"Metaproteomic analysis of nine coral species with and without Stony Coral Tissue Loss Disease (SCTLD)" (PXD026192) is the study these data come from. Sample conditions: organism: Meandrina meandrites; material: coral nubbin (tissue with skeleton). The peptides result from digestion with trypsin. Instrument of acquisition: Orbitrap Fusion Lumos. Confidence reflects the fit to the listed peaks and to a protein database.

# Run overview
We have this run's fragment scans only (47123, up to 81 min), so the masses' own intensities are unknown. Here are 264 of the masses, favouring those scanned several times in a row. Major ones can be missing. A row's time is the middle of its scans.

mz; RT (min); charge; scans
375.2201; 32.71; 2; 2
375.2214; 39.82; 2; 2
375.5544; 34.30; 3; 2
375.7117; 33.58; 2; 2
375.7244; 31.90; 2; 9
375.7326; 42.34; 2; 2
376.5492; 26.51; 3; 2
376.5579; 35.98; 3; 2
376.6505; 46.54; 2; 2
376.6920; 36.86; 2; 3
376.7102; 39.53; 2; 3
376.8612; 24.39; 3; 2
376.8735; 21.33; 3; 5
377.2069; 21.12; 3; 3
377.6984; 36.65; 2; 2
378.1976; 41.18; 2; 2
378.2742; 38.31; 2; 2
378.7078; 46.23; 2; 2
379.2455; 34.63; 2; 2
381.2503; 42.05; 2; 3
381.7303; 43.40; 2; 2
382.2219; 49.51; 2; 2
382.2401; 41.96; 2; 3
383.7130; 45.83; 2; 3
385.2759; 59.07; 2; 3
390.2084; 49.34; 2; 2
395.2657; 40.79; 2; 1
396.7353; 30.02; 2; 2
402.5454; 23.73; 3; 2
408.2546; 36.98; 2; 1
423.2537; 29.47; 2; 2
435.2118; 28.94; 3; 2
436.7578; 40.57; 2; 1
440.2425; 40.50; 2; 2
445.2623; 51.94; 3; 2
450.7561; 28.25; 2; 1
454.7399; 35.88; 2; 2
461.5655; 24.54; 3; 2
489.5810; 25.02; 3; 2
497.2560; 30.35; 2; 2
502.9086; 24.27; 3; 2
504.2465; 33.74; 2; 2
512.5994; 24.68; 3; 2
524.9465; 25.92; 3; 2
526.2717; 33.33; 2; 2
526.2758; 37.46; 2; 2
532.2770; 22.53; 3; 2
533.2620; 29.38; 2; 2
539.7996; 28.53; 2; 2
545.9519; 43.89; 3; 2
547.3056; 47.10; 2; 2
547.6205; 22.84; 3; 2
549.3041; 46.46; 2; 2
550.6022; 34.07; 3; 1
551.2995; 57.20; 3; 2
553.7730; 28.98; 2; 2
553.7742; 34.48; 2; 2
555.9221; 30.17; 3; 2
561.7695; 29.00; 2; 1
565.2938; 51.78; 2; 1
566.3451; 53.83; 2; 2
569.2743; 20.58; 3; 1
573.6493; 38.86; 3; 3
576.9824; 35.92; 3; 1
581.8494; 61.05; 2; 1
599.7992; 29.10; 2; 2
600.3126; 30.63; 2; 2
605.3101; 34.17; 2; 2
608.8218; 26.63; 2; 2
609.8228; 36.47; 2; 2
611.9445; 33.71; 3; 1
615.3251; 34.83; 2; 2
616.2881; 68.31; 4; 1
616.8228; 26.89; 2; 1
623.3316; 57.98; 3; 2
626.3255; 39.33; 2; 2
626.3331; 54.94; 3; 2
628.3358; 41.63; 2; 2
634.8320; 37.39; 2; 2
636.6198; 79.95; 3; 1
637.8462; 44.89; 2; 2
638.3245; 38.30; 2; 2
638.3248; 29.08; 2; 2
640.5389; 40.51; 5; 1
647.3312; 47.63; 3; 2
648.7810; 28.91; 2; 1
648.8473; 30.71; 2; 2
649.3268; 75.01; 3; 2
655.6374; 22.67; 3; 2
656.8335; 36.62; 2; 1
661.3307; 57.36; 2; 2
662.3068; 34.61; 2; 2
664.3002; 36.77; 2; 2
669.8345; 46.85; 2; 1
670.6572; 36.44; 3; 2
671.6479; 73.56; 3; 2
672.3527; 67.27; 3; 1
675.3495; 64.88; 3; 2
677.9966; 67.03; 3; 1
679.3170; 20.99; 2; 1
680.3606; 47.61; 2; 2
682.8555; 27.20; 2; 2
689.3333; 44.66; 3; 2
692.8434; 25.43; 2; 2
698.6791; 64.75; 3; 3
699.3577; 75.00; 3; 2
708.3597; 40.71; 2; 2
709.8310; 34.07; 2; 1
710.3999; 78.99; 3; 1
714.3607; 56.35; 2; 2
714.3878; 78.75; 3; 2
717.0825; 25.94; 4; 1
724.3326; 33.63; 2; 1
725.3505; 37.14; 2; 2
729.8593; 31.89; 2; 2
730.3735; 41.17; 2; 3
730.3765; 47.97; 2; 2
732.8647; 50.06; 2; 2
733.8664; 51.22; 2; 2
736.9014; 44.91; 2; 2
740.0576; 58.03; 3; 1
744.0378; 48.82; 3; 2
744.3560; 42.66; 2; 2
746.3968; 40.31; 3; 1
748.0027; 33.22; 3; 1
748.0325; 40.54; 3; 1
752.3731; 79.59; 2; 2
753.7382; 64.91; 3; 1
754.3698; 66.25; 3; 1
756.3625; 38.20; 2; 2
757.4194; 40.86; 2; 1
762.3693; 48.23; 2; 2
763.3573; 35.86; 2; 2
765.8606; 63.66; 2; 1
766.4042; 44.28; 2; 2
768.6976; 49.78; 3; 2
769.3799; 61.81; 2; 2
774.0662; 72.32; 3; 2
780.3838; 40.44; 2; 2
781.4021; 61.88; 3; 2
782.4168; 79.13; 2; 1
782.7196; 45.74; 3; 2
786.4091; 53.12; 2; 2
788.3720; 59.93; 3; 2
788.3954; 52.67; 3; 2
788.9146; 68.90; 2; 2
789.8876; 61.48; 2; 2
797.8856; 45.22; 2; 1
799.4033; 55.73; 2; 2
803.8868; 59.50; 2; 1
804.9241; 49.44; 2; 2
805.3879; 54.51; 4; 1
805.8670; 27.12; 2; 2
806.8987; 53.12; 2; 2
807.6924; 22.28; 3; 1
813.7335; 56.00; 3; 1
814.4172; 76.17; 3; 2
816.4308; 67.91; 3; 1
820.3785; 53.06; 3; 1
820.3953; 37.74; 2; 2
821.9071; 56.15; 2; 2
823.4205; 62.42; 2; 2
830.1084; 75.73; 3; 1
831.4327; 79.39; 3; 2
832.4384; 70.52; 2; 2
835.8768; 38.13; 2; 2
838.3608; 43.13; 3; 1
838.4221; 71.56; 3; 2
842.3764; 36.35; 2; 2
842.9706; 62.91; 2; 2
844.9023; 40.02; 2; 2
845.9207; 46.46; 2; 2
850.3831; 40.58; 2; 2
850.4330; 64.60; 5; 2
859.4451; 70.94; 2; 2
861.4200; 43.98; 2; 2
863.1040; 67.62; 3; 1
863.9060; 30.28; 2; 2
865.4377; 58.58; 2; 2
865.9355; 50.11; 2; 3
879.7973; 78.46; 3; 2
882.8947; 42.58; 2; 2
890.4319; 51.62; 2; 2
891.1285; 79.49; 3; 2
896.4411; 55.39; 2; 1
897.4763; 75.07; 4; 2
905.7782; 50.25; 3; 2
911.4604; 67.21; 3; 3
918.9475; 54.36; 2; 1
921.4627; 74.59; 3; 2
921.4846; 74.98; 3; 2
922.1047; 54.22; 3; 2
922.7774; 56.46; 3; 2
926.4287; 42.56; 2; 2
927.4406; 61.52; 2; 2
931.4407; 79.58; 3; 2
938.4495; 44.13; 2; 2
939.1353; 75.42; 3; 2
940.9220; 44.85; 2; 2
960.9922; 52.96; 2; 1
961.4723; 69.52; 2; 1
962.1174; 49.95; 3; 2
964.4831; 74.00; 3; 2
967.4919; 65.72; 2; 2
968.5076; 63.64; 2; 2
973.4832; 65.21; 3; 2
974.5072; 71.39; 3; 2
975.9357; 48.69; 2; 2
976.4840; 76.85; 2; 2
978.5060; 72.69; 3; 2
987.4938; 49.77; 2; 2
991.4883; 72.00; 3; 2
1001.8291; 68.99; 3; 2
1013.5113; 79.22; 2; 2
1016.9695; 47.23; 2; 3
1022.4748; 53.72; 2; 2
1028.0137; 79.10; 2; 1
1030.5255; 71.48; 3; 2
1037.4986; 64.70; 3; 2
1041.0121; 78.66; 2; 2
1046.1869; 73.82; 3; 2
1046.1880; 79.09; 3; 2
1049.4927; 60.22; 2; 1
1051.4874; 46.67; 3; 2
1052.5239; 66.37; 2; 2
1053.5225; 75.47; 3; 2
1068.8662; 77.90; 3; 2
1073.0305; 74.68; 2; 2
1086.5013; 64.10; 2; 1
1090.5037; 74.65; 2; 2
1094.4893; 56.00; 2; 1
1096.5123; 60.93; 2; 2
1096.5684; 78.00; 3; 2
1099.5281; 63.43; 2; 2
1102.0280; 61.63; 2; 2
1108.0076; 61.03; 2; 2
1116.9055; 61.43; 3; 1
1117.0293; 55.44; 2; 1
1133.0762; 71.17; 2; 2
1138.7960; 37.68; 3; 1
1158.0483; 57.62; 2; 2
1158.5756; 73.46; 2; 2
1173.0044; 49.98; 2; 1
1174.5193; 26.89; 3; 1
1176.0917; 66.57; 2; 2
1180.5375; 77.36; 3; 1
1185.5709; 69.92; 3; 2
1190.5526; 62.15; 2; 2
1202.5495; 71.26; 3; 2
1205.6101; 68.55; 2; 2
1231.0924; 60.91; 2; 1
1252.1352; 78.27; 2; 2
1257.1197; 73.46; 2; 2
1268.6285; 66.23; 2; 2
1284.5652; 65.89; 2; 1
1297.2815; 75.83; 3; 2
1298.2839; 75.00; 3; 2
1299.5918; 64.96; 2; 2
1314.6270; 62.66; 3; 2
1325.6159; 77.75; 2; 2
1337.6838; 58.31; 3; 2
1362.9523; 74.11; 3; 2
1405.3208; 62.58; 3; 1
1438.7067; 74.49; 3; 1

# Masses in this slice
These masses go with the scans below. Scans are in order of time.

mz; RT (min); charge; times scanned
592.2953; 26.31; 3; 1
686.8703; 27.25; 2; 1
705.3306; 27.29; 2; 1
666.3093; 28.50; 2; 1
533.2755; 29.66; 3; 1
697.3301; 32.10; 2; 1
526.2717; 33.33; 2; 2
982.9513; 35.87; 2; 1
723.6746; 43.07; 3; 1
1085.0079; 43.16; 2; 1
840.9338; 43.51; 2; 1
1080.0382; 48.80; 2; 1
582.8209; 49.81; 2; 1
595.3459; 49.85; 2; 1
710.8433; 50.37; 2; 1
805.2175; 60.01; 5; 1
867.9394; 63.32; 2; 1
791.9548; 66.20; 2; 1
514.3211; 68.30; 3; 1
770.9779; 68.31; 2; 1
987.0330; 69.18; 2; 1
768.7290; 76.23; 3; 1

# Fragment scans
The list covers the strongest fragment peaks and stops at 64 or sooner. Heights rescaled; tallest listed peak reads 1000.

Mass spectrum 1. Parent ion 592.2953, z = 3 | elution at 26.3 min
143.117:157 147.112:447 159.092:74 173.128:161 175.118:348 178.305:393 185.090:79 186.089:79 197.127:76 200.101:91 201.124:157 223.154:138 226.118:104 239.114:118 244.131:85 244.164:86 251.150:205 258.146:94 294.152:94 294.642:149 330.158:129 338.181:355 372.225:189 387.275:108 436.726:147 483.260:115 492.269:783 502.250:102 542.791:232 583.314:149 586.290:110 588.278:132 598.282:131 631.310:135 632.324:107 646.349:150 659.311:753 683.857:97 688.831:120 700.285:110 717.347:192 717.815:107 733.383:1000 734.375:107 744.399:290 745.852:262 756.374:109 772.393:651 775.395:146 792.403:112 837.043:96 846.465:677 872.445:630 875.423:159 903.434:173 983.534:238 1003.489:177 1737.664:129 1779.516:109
Leading candidate: RSSEQAIMPSNEVAQK
Assignment confidence: fairly high, 90%
Close rivals: none found
Labelled peaks: 147.112 = y1 +K; 775.395 = y7; 872.445 = y8 +P; 436.726 = y8++; 1003.489 = y9 +M; 502.250 = y9++; 588.278 = b5; 294.642 = b5++; 659.311 = b6 +A; 330.158 = b6++; 772.393 = b7 +I; 903.434 = b8 +M; 258.146 = y2-NH3; 744.399 = a7; 586.290 = p-H2O+++; 598.282 = PSNEVA internal

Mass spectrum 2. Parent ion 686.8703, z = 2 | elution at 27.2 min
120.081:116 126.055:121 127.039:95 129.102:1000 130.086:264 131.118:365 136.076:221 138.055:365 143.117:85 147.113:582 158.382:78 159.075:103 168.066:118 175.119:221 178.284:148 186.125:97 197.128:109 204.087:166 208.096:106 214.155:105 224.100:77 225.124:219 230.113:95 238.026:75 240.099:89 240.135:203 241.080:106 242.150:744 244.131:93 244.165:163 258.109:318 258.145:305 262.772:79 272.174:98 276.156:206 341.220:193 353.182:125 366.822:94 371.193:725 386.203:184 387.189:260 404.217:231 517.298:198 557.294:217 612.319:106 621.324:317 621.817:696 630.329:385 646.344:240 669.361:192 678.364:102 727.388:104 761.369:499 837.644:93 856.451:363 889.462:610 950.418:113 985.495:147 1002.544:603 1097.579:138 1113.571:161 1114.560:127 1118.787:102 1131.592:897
Leading candidate: IQELKDEIEQK
Assignment confidence: low, 55%
Close rivals: IQELKDEIQEK - low, 40%
The peaks leave doubt about the order of one residue pair.
Labelled peaks for the first candidate: 147.113 = y1 +K; 404.217 = y3 +EQ; 517.298 = y4 +I; 646.344 = y5 +E; 761.369 = y6 +D; 889.462 = y7 +K; 1002.544 = y8 +L; 1131.592 = y9 +E; 630.329 = y10++ +Q; 242.150 = b2 +IQ; 371.193 = b3 +E; 856.451 = b7; 129.102 = y1-H2O; 130.086 = y1-NH3; 258.145 = y2-NH3; 386.203 = y3-H2O; 387.189 = y3-NH3; 1113.571 = y9-H2O; 1114.560 = y9-NH3; 557.294 = y9-H2O++; 621.324 = y10-H2O++; 621.817 = y10-NH3++; 225.124 = b2-NH3; 353.182 = b3-H2O; 214.155 = a2; 678.364 = p-NH3++; 230.113 = QE-CO internal; 240.099 = QE-H2O internal; 244.131 = KD internal; 258.109 = QE internal

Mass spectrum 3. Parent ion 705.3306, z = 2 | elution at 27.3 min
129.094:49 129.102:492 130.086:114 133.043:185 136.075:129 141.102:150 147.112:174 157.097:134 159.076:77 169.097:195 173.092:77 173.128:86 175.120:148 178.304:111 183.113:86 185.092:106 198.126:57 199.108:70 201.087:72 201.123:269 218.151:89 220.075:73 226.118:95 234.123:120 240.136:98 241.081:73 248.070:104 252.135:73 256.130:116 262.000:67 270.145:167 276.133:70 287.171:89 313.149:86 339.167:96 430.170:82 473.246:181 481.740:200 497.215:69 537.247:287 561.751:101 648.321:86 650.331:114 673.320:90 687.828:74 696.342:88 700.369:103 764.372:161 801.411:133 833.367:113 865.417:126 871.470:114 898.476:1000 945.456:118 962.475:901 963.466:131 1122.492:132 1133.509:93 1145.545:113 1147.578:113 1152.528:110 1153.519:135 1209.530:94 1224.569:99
Leading candidate: LSSC(cam)PTNLGTGM(ox)R
Assignment confidence: high, 99%
Close rivals: none found
Labelled peaks: 175.120 = y1 +R; 537.247 = y5; 650.331 = y6 +L; 764.372 = y7 +N; 865.417 = y8 +T; 962.475 = y9 +P; 481.740 = y9++; 1122.492 = y10 +C(cam); 561.751 = y10++; 1209.530 = y11 +S; 201.123 = b2 +LS; 473.246 = y5-CH4SO; 700.369 = y7-CH4SO; 898.476 = y9-CH4SO; 945.456 = y9-NH3; 1145.545 = y11-CH4SO; 183.113 = b2-H2O; 270.145 = b3-H2O; 430.170 = b4-H2O; 173.128 = a2; 313.149 = PTN internal; 133.043 = imm. C(cam)

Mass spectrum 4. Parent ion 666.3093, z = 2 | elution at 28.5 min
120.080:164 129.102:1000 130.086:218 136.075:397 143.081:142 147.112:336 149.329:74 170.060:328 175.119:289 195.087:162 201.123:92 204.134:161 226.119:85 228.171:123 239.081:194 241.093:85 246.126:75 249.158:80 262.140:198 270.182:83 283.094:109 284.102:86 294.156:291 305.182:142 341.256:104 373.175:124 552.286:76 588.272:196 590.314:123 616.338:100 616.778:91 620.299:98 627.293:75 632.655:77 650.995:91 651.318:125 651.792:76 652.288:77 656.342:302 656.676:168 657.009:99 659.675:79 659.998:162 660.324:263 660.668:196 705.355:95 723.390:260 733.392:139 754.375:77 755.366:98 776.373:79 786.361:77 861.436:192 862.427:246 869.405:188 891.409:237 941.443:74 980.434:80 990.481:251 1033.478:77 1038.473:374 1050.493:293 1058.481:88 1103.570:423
Leading candidate: VGHFDADSLQDK
Assignment confidence: fairly high, 90%
Close rivals: none found
Labelled peaks: 147.112 = y1 +K; 262.140 = y2 +D; 590.314 = y5 +SLQ; 705.355 = y6 +D; 776.373 = y7 +A; 891.409 = y8 +D; 1038.473 = y9 +F; 588.272 = y10++ +H; 616.778 = y11++ +G; 294.156 = b3 +VGH; 627.293 = b6 +FDA; 130.086 = y1-NH3; 373.175 = y3-NH3; 129.102 = a2; 120.080 = imm. F

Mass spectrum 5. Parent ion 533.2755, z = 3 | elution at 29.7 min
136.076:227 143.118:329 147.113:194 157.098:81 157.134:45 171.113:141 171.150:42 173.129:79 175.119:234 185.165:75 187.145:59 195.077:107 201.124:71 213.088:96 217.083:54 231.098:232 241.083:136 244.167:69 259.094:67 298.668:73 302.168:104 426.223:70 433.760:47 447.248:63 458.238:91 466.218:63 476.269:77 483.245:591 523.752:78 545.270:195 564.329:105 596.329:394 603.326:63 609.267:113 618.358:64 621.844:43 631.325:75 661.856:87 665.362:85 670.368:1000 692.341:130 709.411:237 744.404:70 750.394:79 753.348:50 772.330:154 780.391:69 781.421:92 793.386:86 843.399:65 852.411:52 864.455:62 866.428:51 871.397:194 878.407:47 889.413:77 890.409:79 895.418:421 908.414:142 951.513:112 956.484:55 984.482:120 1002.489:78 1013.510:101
Leading candidate: EEPDRYVLIGNHR
Assignment confidence: medium, 65%
Close rivals: EEPDRYVILGNHR - very low, 15%; EEPDRYVLLGNHR - very low, 15%
Leucine and isoleucine cannot be told apart here.
Labelled peaks for the first candidate: 175.119 = y1 +R; 426.223 = y3 +NH; 483.245 = y4 +G; 596.329 = y5 +I; 298.668 = y5++; 709.411 = y6 +L; 564.329 = y9++ +RYV; 621.844 = y10++ +D; 670.368 = y11++ +P; 447.248 = y11+++; 259.094 = b2 +EE; 889.413 = b7; 1002.489 = b8 +L; 466.218 = y4-NH3; 661.856 = y11-NH3++; 241.083 = b2-H2O; 609.267 = b5-H2O; 772.330 = b6-H2O; 871.397 = b7-H2O; 984.482 = b8-H2O; 231.098 = a2; 143.118 = IG-CO internal; 171.113 = IG internal; 213.088 = PD internal; 631.325 = PDRYV internal; 744.404 = PDRYVL internal; 136.076 = imm. Y; 890.409 = b7 M+1

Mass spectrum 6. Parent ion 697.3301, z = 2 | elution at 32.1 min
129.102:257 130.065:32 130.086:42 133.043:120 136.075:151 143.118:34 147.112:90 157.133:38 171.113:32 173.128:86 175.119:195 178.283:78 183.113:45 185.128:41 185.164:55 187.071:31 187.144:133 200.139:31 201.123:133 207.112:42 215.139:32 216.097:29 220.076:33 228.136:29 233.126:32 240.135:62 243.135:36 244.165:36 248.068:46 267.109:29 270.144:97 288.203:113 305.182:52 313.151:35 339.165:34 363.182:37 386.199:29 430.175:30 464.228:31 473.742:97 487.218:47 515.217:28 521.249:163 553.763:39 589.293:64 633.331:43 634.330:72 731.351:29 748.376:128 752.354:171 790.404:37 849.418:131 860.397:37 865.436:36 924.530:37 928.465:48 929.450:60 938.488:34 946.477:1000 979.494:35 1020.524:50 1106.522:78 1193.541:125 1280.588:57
Compared with scan 3, this peptide measures about 16.00 Da lighter. Recurring here: that scan's b2 and y1. Shifted by that mass: scan 3's y5 to 521.249, y6 to 634.330, y7 to 748.376, y8 to 849.418, y9 to 946.477.
Leading candidate: LSSC(cam)PTNLGTGMR
Assignment confidence: high, 99%
Close rivals: none found
Labelled peaks: 175.119 = y1 +R; 363.182 = y3 +GM; 464.228 = y4 +T; 521.249 = y5 +G; 634.330 = y6 +L; 748.376 = y7 +N; 849.418 = y8 +T; 946.477 = y9 +P; 473.742 = y9++; 553.763 = y10++ +C(cam); 1193.541 = y11 +S; 201.123 = b2 +LS; 731.351 = y7-NH3; 928.465 = y9-H2O; 929.450 = y9-NH3; 183.113 = b2-H2O; 270.144 = b3-H2O; 430.175 = b4-H2O; 173.128 = a2; 143.118 = LG-CO internal; 171.113 = LG internal; 200.139 = NL-CO internal; 216.097 = TN internal; 220.076 = SC(cam)-CO internal; 228.136 = NL internal; 248.068 = SC(cam) internal; 313.151 = PTN internal; 133.043 = imm. C(cam)

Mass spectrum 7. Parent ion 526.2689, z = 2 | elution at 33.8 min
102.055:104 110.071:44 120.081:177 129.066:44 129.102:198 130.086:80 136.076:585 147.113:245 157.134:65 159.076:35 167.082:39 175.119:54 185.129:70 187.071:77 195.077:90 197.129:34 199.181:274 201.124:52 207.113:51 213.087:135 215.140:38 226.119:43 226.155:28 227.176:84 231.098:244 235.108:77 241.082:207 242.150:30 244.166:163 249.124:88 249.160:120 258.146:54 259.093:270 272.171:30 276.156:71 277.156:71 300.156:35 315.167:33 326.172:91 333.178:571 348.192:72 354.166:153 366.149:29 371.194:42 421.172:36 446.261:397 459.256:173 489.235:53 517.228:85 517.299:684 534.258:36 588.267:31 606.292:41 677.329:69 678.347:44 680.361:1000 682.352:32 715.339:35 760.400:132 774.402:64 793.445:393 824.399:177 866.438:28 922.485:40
Leading candidate: EEIYAIGEK
Assignment confidence: high, 99%
Close rivals: none found
Labelled peaks: 147.113 = y1 +K; 276.156 = y2 +E; 333.178 = y3 +G; 446.261 = y4 +I; 517.299 = y5 +A; 680.361 = y6 +Y; 793.445 = y7 +I; 922.485 = y8 +E; 259.093 = b2 +EE; 129.102 = y1-H2O; 130.086 = y1-NH3; 258.146 = y2-H2O; 315.167 = y3-H2O; 241.082 = b2-H2O; 354.166 = b3-H2O; 517.228 = b4-H2O; 588.267 = b5-H2O; 102.055 = a1; 231.098 = a2; 157.134 = AI-CO internal; 159.076 = GE-CO internal; 185.129 = AI internal; 187.071 = GE internal; 207.113 = YA-CO internal; 235.108 = YA internal; 242.150 = AIG internal; 249.160 = IY-CO internal; 277.156 = IY internal; 300.156 = IGE internal; 348.192 = IYA internal; 371.194 = AIGE internal; 136.076 = imm. Y

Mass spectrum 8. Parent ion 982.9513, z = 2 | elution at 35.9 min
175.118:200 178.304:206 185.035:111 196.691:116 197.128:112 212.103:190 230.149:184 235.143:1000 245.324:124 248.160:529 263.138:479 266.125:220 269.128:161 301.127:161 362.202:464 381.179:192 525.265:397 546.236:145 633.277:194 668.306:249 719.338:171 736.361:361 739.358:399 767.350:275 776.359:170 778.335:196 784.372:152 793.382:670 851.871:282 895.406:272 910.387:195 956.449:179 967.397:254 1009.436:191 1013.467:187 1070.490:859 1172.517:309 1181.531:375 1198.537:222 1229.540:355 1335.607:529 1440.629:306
Leading candidate: YVFGYHQGGYGPNYNTK
Assignment confidence: high, 99%
Close rivals: none found
Labelled peaks: 248.160 = y2 +TK; 362.202 = y3 +N; 525.265 = y4 +Y; 736.361 = y6 +PN; 793.382 = y7 +G; 956.449 = y8 +Y; 1013.467 = y9 +G; 1070.490 = y10 +G; 1198.537 = y11 +Q; 1335.607 = y12 +H; 668.306 = y12++; 263.138 = b2 +YV; 767.350 = b6; 895.406 = b7 +Q; 1172.517 = b10 +GGY; 1229.540 = b11 +G; 1440.629 = b13 +PN; 230.149 = y2-H2O; 719.338 = y6-NH3; 776.359 = y7-NH3; 235.143 = a2; 739.358 = a6; 212.103 = PN internal; 266.125 = HQ internal; 301.127 = YH internal

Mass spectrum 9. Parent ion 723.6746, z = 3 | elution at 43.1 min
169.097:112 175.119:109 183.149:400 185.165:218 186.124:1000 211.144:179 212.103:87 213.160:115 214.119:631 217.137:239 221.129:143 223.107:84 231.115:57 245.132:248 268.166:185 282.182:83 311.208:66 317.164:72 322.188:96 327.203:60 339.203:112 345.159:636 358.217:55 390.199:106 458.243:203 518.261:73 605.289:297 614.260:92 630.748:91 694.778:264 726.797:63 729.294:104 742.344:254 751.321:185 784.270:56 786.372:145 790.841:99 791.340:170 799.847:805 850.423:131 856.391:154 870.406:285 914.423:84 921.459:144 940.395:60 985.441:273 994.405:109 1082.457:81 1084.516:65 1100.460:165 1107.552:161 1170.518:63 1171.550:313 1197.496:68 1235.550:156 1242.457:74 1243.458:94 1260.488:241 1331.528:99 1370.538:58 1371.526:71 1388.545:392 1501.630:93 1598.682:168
Leading candidate: NVMLLPLGAC(cam)DDGAHSQNEK
Assignment confidence: high, 99%
Close rivals: none found
Labelled peaks: 390.199 = y3 +NEK; 518.261 = y4 +Q; 605.289 = y5 +S; 742.344 = y6 +H; 870.406 = y8 +GA; 985.441 = y9 +D; 1100.460 = y10 +D; 1260.488 = y11 +C(cam); 630.748 = y11++; 1331.528 = y12 +A; 1388.545 = y13 +G; 694.778 = y13++; 1501.630 = y14 +L; 751.321 = y14++; 1598.682 = y15 +P; 799.847 = y15++; 856.391 = y16++ +L; 214.119 = b2 +NV; 345.159 = b3 +M; 458.243 = b4 +L; 1082.457 = y10-H2O; 1243.458 = y11-NH3; 1370.538 = y13-H2O; 1371.526 = y13-NH3; 790.841 = y15-H2O++; 791.340 = y15-NH3++; 186.124 = a2; 317.164 = a3; 183.149 = LP-CO internal; 211.144 = LP internal; 217.137 = ML-CO internal; 231.115 = VM internal; 245.132 = ML internal; 268.166 = PLG internal; 339.203 = PLGA internal; 358.217 = MLL internal; 614.260 = PLGAC(cam)D internal

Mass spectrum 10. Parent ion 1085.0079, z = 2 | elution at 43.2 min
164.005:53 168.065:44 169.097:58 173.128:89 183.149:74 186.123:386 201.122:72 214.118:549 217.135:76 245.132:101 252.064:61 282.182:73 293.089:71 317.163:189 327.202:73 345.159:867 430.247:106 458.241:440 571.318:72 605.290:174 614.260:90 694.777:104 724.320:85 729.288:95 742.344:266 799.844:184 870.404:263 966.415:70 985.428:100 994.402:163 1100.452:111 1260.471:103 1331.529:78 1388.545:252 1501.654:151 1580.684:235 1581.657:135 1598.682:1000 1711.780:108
Same neutral mass as scan 9, in a different charge state and at about the same time. Shared peaks include that scan's y9, y10, y11, y12, y13, y13++, y15 and y15++.
Leading candidate: NVMLLPLGAC(cam)DDGAHSQNEK
Assignment confidence: high, 99%
Close rivals: none found
Labelled peaks: 605.290 = y5; 742.344 = y6 +H; 870.404 = y8 +GA; 985.428 = y9 +D; 1100.452 = y10 +D; 1260.471 = y11 +C(cam); 1331.529 = y12 +A; 1388.545 = y13 +G; 694.777 = y13++; 1598.682 = y15 +PL; 799.844 = y15++; 1711.780 = y16 +L; 214.118 = b2 +NV; 345.159 = b3 +M; 458.241 = b4 +L; 571.318 = b5 +L; 1580.684 = y15-H2O; 1581.657 = y15-NH3; 186.123 = a2; 317.163 = a3; 430.247 = a4; 217.135 = ML-CO internal; 245.132 = ML internal; 614.260 = PLGAC(cam)D internal

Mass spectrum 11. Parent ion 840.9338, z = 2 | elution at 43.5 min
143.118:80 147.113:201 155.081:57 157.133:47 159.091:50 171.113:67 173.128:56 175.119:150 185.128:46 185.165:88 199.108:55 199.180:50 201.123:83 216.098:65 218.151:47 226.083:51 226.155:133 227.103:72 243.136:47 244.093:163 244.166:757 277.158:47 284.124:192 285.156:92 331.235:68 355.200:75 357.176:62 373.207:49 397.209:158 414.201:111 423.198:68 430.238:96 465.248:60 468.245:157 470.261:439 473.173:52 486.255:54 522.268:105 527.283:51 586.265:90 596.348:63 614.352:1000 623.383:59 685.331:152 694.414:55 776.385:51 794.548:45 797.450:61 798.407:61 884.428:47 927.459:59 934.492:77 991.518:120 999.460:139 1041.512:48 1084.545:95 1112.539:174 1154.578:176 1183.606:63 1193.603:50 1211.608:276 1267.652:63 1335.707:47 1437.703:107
Leading candidate: GLNEIYGHDLVPEPK
Assignment confidence: high, 99%
Close rivals: none found
Labelled peaks: 147.113 = y1 +K; 244.166 = y2 +P; 373.207 = y3 +E; 470.261 = y4 +P; 797.450 = y7 +DLV; 934.492 = y8 +H; 991.518 = y9 +G; 1154.578 = y10 +Y; 171.113 = b2 +GL; 285.156 = b3 +N; 414.201 = b4 +E; 527.283 = b5 +I; 884.428 = b8 +YGH; 999.460 = b9 +D; 1112.539 = b10 +L; 1211.608 = b11 +V; 1437.703 = b13 +PE; 226.155 = y2-H2O; 355.200 = y3-H2O; 1193.603 = b11-H2O; 143.118 = a2; 1084.545 = a10; 1183.606 = a11; 199.108 = PE-CO internal; 216.098 = NE-CO internal; 226.083 = NE-H2O internal; 227.103 = PE internal; 243.136 = EI internal; 244.093 = NE internal; 357.176 = LNE internal; 423.198 = GHDL internal; 465.248 = HDLV internal

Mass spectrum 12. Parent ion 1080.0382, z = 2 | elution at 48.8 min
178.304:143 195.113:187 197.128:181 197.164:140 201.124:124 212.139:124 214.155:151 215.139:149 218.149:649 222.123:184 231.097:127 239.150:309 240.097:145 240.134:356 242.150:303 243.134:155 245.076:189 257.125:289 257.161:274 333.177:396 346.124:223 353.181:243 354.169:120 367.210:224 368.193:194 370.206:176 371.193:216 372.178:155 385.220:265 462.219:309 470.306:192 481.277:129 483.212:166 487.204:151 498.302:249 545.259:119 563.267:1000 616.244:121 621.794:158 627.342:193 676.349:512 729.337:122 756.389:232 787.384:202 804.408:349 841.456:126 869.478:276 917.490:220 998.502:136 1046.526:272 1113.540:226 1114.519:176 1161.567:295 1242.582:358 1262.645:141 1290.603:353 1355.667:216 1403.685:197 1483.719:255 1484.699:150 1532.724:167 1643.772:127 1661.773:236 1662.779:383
Leading candidate: KQQIEELEDELQITEDAK
Assignment confidence: high, 99%
Close rivals: none found
Labelled peaks: 218.149 = y2 +AK; 333.177 = y3 +D; 462.219 = y4 +E; 563.267 = y5 +T; 676.349 = y6 +I; 804.408 = y7 +Q; 917.490 = y8 +L; 1046.526 = y9 +E; 1161.567 = y10 +D; 1290.603 = y11 +E; 1403.685 = y12 +L; 1532.724 = y13 +E; 1661.773 = y14 +E; 257.161 = b2 +KQ; 385.220 = b3 +Q; 498.302 = b4 +I; 627.342 = b5 +E; 756.389 = b6 +E; 869.478 = b7 +L; 998.502 = b8 +E; 1113.540 = b9 +D; 1242.582 = b10 +E; 621.794 = b10++; 1355.667 = b11 +L; 1483.719 = b12 +Q; 201.124 = y2-NH3; 545.259 = y5-H2O; 787.384 = y7-NH3; 1643.772 = y14-H2O; 239.150 = b2-H2O; 240.134 = b2-NH3; 367.210 = b3-H2O; 368.193 = b3-NH3; 481.277 = b4-NH3; 470.306 = a4; 197.128 = IT-H2O internal; 214.155 = QI-CO internal; 215.139 = IT internal; 231.097 = TE internal; 242.150 = QI internal; 243.134 = IE internal; 245.076 = ED internal; 257.125 = QQ internal; 346.124 = TED internal; 353.181 = QIE-H2O internal; 370.206 = QQI internal; 371.193 = QIE internal; 372.178 = IEE internal; 487.204 = ELED internal; 1662.779 = y14 M+1

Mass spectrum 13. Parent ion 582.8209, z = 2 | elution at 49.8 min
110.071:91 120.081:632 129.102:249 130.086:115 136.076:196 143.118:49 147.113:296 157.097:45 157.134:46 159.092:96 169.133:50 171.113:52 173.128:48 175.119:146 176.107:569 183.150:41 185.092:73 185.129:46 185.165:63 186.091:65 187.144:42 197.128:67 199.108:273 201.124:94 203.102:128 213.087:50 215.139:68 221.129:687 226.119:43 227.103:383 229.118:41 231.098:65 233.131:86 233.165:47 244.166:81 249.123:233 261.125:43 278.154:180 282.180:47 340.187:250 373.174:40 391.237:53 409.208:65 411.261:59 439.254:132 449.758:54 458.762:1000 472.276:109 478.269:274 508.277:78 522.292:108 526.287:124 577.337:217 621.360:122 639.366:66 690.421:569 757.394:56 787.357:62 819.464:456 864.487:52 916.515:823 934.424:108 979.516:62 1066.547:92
Leading candidate: FTPELVSIMK
Assignment confidence: high, 99%
Close rivals: none found
Labelled peaks: 147.113 = y1 +K; 278.154 = y2 +M; 391.237 = y3 +I; 478.269 = y4 +S; 577.337 = y5 +V; 690.421 = y6 +L; 819.464 = y7 +E; 916.515 = y8 +P; 458.762 = y8++; 249.123 = b2 +FT; 129.102 = y1-H2O; 130.086 = y1-NH3; 261.125 = y2-NH3; 449.758 = y8-H2O++; 221.129 = a2; 171.113 = TP-CO internal; 173.128 = SI-CO internal; 199.108 = TP internal; 201.124 = SI internal; 227.103 = PE internal; 340.187 = PEL internal; 439.254 = PELV internal; 526.287 = PELVS internal; 120.081 = imm. F

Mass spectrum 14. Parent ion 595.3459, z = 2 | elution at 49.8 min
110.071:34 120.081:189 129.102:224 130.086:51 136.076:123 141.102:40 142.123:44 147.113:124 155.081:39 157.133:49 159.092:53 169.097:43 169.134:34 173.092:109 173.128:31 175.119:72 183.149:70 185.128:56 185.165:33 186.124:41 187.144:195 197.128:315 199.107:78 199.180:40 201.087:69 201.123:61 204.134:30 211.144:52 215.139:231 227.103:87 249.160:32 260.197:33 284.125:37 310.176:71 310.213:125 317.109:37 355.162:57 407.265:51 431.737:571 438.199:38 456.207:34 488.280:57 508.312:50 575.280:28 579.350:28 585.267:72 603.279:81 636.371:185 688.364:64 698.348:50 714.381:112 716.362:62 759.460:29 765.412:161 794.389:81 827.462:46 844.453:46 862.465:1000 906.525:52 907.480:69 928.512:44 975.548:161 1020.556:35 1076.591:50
Leading candidate: LTLPEGATFLK
Assignment confidence: high, 99%
Close rivals: none found
Labelled peaks: 147.113 = y1 +K; 260.197 = y2 +L; 407.265 = y3 +F; 508.312 = y4 +T; 579.350 = y5 +A; 636.371 = y6 +G; 765.412 = y7 +E; 862.465 = y8 +P; 431.737 = y8++; 975.548 = y9 +L; 488.280 = y9++; 1076.591 = y10 +T; 215.139 = b2 +LT; 129.102 = y1-H2O; 130.086 = y1-NH3; 310.176 = y6-NH3++; 844.453 = y8-H2O; 197.128 = b2-H2O; 310.213 = b3-H2O; 187.144 = a2; 155.081 = AT-H2O internal; 173.092 = AT internal; 183.149 = LP-CO internal; 199.107 = PE-CO internal; 211.144 = LP internal; 227.103 = PE internal; 284.125 = PEG internal; 355.162 = PEGA internal; 456.207 = PEGAT internal; 603.279 = PEGATF internal; 120.081 = imm. F

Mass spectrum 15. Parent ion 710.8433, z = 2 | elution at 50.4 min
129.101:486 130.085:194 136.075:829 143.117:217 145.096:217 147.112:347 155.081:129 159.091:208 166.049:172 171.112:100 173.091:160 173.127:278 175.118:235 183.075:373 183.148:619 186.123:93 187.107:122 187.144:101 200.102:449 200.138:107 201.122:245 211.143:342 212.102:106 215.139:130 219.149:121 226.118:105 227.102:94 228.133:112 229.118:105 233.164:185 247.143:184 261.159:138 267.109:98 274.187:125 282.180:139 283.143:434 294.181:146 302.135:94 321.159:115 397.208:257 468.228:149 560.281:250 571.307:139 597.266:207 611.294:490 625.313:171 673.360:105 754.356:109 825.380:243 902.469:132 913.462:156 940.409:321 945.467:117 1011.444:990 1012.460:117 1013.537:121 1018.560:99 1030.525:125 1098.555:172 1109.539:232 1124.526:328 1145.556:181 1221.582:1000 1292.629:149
Leading candidate: AQPLADIDEFCAK
Assignment confidence: high, 99%
Close rivals: none found
Labelled peaks: 147.112 = y1 +K; 321.159 = y3 +CA; 468.228 = y4 +F; 597.266 = y5 +E; 825.380 = y7 +ID; 940.409 = y8 +D; 1011.444 = y9 +A; 1124.526 = y10 +L; 1221.582 = y11 +P; 611.294 = y11++; 200.102 = b2 +AQ; 129.101 = y1-H2O; 130.085 = y1-NH3; 200.138 = y2-H2O; 201.122 = y2-NH3; 183.075 = b2-NH3; 282.180 = PLA internal; 397.208 = PLAD internal

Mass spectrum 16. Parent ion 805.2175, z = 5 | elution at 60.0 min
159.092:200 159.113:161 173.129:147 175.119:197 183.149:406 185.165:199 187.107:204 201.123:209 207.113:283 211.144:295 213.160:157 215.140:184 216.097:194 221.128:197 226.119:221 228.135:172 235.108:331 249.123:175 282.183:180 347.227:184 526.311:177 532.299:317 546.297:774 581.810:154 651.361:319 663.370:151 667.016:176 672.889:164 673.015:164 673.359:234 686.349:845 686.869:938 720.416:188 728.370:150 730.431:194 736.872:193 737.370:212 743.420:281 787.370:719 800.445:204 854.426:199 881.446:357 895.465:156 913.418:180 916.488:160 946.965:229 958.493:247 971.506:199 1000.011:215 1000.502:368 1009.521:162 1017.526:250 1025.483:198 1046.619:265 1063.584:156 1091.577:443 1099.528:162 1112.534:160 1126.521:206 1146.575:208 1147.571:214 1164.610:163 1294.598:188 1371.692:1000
Leading candidate: RPSGKPEEPLPLALNSDNTLSVSFTPQETGEHFVTVK
Assignment confidence: fairly high, 90%
Close rivals: none found
Labelled peaks: 347.227 = y3 +TVK; 730.431 = y6 +HFV; 916.488 = y8 +GE; 1017.526 = y9 +T; 1146.575 = y10 +E; 1371.692 = y12 +PQ; 686.349 = y12++; 736.872 = y13++ +T; 946.965 = y17++; 526.311 = b5; 881.446 = b8 +PEE; 1091.577 = b10 +PL; 546.297 = b10++; 651.361 = b12++ +PL; 743.420 = b14++ +AL; 800.445 = b15++ +N; 958.493 = b18++ +SDN; 673.015 = b19+++ +T; 215.140 = y4-NH3++; 1000.502 = y9-NH3; 728.370 = y13-NH3++; 1000.011 = b19-H2O++; 1063.584 = a10; 159.113 = SV-CO internal; 173.129 = LS-CO internal; 183.149 = PL-CO internal; 187.107 = SV internal; 201.123 = LS internal; 207.113 = SF-CO internal; 211.144 = PL internal; 216.097 = NT internal; 221.128 = FT-CO internal; 226.119 = PQ internal; 228.135 = LN internal; 235.108 = SF internal; 249.123 = FT internal; 282.183 = PLA internal; 737.370 = y13++ M+1; 1147.571 = y10 M+1

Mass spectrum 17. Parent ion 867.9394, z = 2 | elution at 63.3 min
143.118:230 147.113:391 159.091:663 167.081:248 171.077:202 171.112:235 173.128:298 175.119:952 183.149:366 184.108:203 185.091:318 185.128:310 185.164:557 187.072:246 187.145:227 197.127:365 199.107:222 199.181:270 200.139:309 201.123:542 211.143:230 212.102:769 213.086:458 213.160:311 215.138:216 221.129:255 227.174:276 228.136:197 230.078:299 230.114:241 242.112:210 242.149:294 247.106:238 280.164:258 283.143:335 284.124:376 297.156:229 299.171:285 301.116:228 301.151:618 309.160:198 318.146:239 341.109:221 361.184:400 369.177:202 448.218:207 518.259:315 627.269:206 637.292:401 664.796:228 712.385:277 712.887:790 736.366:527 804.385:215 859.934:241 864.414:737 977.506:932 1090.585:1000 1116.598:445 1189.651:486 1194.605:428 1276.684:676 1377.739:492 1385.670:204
Leading candidate: DNQTSVLIQVFEGER
Assignment confidence: high, 99%
Close rivals: none found
Labelled peaks: 175.119 = y1 +R; 361.184 = y3 +GE; 637.292 = y5 +FE; 736.366 = y6 +V; 864.414 = y7 +Q; 977.506 = y8 +I; 1090.585 = y9 +L; 1189.651 = y10 +V; 1276.684 = y11 +S; 1377.739 = y12 +T; 230.078 = b2 +DN; 341.109 = b3-NH3; 627.269 = b6-H2O

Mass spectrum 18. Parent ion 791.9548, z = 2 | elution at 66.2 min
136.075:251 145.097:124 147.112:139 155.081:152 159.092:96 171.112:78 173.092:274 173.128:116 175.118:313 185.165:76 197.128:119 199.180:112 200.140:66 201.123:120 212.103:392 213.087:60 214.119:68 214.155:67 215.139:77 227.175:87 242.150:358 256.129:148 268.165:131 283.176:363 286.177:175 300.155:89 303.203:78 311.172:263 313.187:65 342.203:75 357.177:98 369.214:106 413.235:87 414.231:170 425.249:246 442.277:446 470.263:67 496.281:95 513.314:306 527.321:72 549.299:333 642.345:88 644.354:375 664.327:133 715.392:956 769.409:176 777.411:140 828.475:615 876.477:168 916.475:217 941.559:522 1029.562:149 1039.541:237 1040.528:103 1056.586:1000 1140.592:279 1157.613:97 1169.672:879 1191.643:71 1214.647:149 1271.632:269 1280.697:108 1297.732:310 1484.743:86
Leading candidate: TALQLDLLAMAPGLR
Assignment confidence: high, 99%
Close rivals: none found
Labelled peaks: 175.118 = y1 +R; 442.277 = y4 +PGL; 513.314 = y5 +A; 644.354 = y6 +M; 715.392 = y7 +A; 828.475 = y8 +L; 941.559 = y9 +L; 1056.586 = y10 +D; 1169.672 = y11 +L; 1297.732 = y12 +Q; 173.092 = b2 +TA; 286.177 = b3 +L; 414.231 = b4 +Q; 527.321 = b5 +L; 642.345 = b6 +D; 425.249 = y4-NH3; 1280.697 = y12-NH3; 155.081 = b2-H2O; 268.165 = b3-H2O; 145.097 = a2; 171.112 = GL internal; 199.180 = LL-CO internal; 214.155 = LQ-CO internal; 227.175 = LL internal; 242.150 = LQ internal; 313.187 = ALQ internal; 342.203 = LDL internal; 357.177 = QLD internal; 470.263 = LQLD internal

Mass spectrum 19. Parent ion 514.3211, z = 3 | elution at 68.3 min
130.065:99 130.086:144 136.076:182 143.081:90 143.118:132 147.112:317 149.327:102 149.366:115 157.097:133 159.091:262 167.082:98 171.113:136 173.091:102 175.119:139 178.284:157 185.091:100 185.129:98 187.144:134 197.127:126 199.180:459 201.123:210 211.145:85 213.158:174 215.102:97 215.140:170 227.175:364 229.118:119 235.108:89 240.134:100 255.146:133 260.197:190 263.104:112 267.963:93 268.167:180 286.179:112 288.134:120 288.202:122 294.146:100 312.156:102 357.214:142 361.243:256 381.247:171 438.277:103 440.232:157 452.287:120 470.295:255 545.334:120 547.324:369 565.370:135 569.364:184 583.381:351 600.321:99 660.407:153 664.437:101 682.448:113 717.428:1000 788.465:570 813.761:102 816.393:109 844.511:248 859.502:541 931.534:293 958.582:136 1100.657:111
Leading candidate: LLLTAAVAAGLWTIK
Assignment confidence: high, 99%
Close rivals: none found
Labelled peaks: 147.112 = y1 +K; 260.197 = y2 +I; 361.243 = y3 +T; 547.324 = y4 +W; 660.407 = y5 +L; 717.428 = y6 +G; 788.465 = y7 +A; 859.502 = y8 +A; 227.175 = b2 +LL; 583.381 = b6; 682.448 = b7 +V; 130.086 = y1-NH3; 565.370 = b6-H2O; 664.437 = b7-H2O; 199.180 = a2; 143.081 = AA internal; 143.118 = AV-CO internal; 171.113 = AV internal; 173.091 = TA internal; 187.144 = LT-CO internal; 197.127 = LT-H2O internal; 215.140 = LT internal; 288.134 = WT internal; 357.214 = LTAA internal; 159.091 = imm. W

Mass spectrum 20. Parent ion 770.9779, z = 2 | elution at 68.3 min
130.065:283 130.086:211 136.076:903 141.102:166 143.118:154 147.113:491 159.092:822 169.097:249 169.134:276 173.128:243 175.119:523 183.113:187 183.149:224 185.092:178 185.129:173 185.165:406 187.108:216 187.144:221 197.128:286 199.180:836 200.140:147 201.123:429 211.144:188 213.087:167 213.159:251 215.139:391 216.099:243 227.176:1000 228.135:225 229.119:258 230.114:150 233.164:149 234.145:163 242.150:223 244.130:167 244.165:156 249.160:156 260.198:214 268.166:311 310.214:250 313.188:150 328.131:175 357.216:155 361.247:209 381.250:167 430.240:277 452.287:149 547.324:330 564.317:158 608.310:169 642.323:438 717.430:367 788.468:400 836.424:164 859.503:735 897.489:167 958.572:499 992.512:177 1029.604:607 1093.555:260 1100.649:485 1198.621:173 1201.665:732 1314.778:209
The same neutral mass as scan 19, in a different charge state and at about the same time. The peaks in common include that scan's b2, y1, y2, y3, y4, y6, y7 and y8.
Leading candidate: LLLTAAVAAGLWTIK
Assignment confidence: high, 99%
Close rivals: none found
Labelled peaks: 147.113 = y1 +K; 260.198 = y2 +I; 361.247 = y3 +T; 547.324 = y4 +W; 717.430 = y6 +GL; 788.468 = y7 +A; 859.503 = y8 +A; 958.572 = y9 +V; 1029.604 = y10 +A; 1100.649 = y11 +A; 1314.778 = y13 +LT; 227.176 = b2 +LL; 130.086 = y1-NH3; 199.180 = a2; 242.150 = AAV internal; 244.130 = TAA internal; 313.188 = AAVA internal; 357.216 = LTAA internal; 159.092 = imm. W

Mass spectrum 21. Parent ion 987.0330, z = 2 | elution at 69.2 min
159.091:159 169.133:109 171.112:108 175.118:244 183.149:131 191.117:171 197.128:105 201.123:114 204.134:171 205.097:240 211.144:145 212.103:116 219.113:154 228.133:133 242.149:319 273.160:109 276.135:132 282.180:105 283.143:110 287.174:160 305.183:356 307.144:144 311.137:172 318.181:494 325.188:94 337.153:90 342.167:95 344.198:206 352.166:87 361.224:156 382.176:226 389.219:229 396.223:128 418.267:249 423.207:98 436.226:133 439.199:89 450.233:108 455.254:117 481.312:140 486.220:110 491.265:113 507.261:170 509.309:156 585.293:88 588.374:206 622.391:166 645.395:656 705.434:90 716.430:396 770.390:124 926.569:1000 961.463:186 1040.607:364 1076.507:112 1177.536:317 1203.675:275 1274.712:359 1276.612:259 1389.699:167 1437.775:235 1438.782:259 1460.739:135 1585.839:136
Leading candidate: FGIAFYAYNPLAGGLLTGK
Assignment confidence: high, 99%
Close rivals: none found
Labelled peaks: 204.134 = y2 +GK; 305.183 = y3 +T; 418.267 = y4 +L; 588.374 = y6 +GL; 645.395 = y7 +G; 716.430 = y8 +A; 926.569 = y10 +PL; 1040.607 = y11 +N; 1203.675 = y12 +Y; 1274.712 = y13 +A; 1437.775 = y14 +Y; 205.097 = b2 +FG; 318.181 = b3 +I; 389.219 = b4 +A; 770.390 = b7 +FYA; 287.174 = y3-H2O; 361.224 = a4; 171.112 = GI internal; 183.149 = PL-CO internal; 191.117 = AF-CO internal; 211.144 = PL internal; 212.103 = NP internal; 219.113 = AF internal; 228.133 = GGL internal; 242.149 = GIA internal; 282.180 = PLA internal; 283.143 = FY-CO internal; 311.137 = FY internal; 325.188 = NPL internal; 382.176 = AFY internal; 396.223 = NPLA internal; 509.309 = PLAGGL internal; 1438.782 = y14 M+1

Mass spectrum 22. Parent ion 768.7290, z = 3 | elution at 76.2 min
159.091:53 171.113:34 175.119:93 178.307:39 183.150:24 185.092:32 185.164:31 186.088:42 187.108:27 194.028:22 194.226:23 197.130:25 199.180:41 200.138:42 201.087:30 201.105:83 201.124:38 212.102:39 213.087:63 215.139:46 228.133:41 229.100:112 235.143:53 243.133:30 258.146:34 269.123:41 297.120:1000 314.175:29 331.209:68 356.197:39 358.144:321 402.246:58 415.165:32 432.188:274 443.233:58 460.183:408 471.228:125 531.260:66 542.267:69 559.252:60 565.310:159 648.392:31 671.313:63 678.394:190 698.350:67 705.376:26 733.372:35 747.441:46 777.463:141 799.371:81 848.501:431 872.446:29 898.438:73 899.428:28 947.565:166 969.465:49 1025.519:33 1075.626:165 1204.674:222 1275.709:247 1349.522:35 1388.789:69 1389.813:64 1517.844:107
Leading candidate: (pyro)-QGQYVPMEIAEQVAVIYAGVR
Assignment confidence: high, 99%
Close rivals: none found
Labelled peaks: 175.119 = y1 +R; 331.209 = y3 +GV; 402.246 = y4 +A; 565.310 = y5 +Y; 678.394 = y6 +I; 777.463 = y7 +V; 848.501 = y8 +A; 947.565 = y9 +V; 1075.626 = y10 +Q; 1204.674 = y11 +E; 1275.709 = y12 +A; 1388.789 = y13 +I; 1517.844 = y14 +E; 297.120 = b3 +(pyro)-QGQ; 460.183 = b4 +Y; 559.252 = b5 +V; 269.123 = a3; 432.188 = a4; 531.260 = a5; 171.113 = VA internal; 186.088 = GQ internal; 197.130 = VP internal; 200.138 = QV-CO internal; 201.087 = AE internal; 201.105 = PM-CO internal; 215.139 = EI-CO internal; 228.133 = QV internal; 229.100 = PM internal; 243.133 = EI internal; 358.144 = PME internal; 471.228 = PMEI internal; 542.267 = PMEIA internal

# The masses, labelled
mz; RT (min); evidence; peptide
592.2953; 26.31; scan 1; RSSEQAIMPSNEVAQK
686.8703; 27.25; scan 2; IQELKDEIEQK (uncertain)
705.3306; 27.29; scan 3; LSSC(cam)PTNLGTGM(ox)R
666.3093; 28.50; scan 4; VGHFDADSLQDK
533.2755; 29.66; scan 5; EEPDRYVLIGNHR (I or L uncertain)
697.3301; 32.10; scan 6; LSSC(cam)PTNLGTGMR
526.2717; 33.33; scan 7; EEIYAIGEK
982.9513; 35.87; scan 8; YVFGYHQGGYGPNYNTK
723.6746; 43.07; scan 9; NVMLLPLGAC(cam)DDGAHSQNEK
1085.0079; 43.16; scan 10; NVMLLPLGAC(cam)DDGAHSQNEK
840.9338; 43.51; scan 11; GLNEIYGHDLVPEPK
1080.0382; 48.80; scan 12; KQQIEELEDELQITEDAK
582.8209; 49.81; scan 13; FTPELVSIMK
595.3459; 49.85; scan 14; LTLPEGATFLK
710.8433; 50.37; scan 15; AQPLADIDEFCAK
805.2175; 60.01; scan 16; RPSGKPEEPLPLALNSDNTLSVSFTPQETGEHFVTVK
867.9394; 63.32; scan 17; DNQTSVLIQVFEGER
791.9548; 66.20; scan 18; TALQLDLLAMAPGLR
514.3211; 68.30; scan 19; LLLTAAVAAGLWTIK
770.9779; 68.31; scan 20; LLLTAAVAAGLWTIK
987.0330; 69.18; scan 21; FGIAFYAYNPLAGGLLTGK
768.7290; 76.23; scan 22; (pyro)-QGQYVPMEIAEQVAVIYAGVR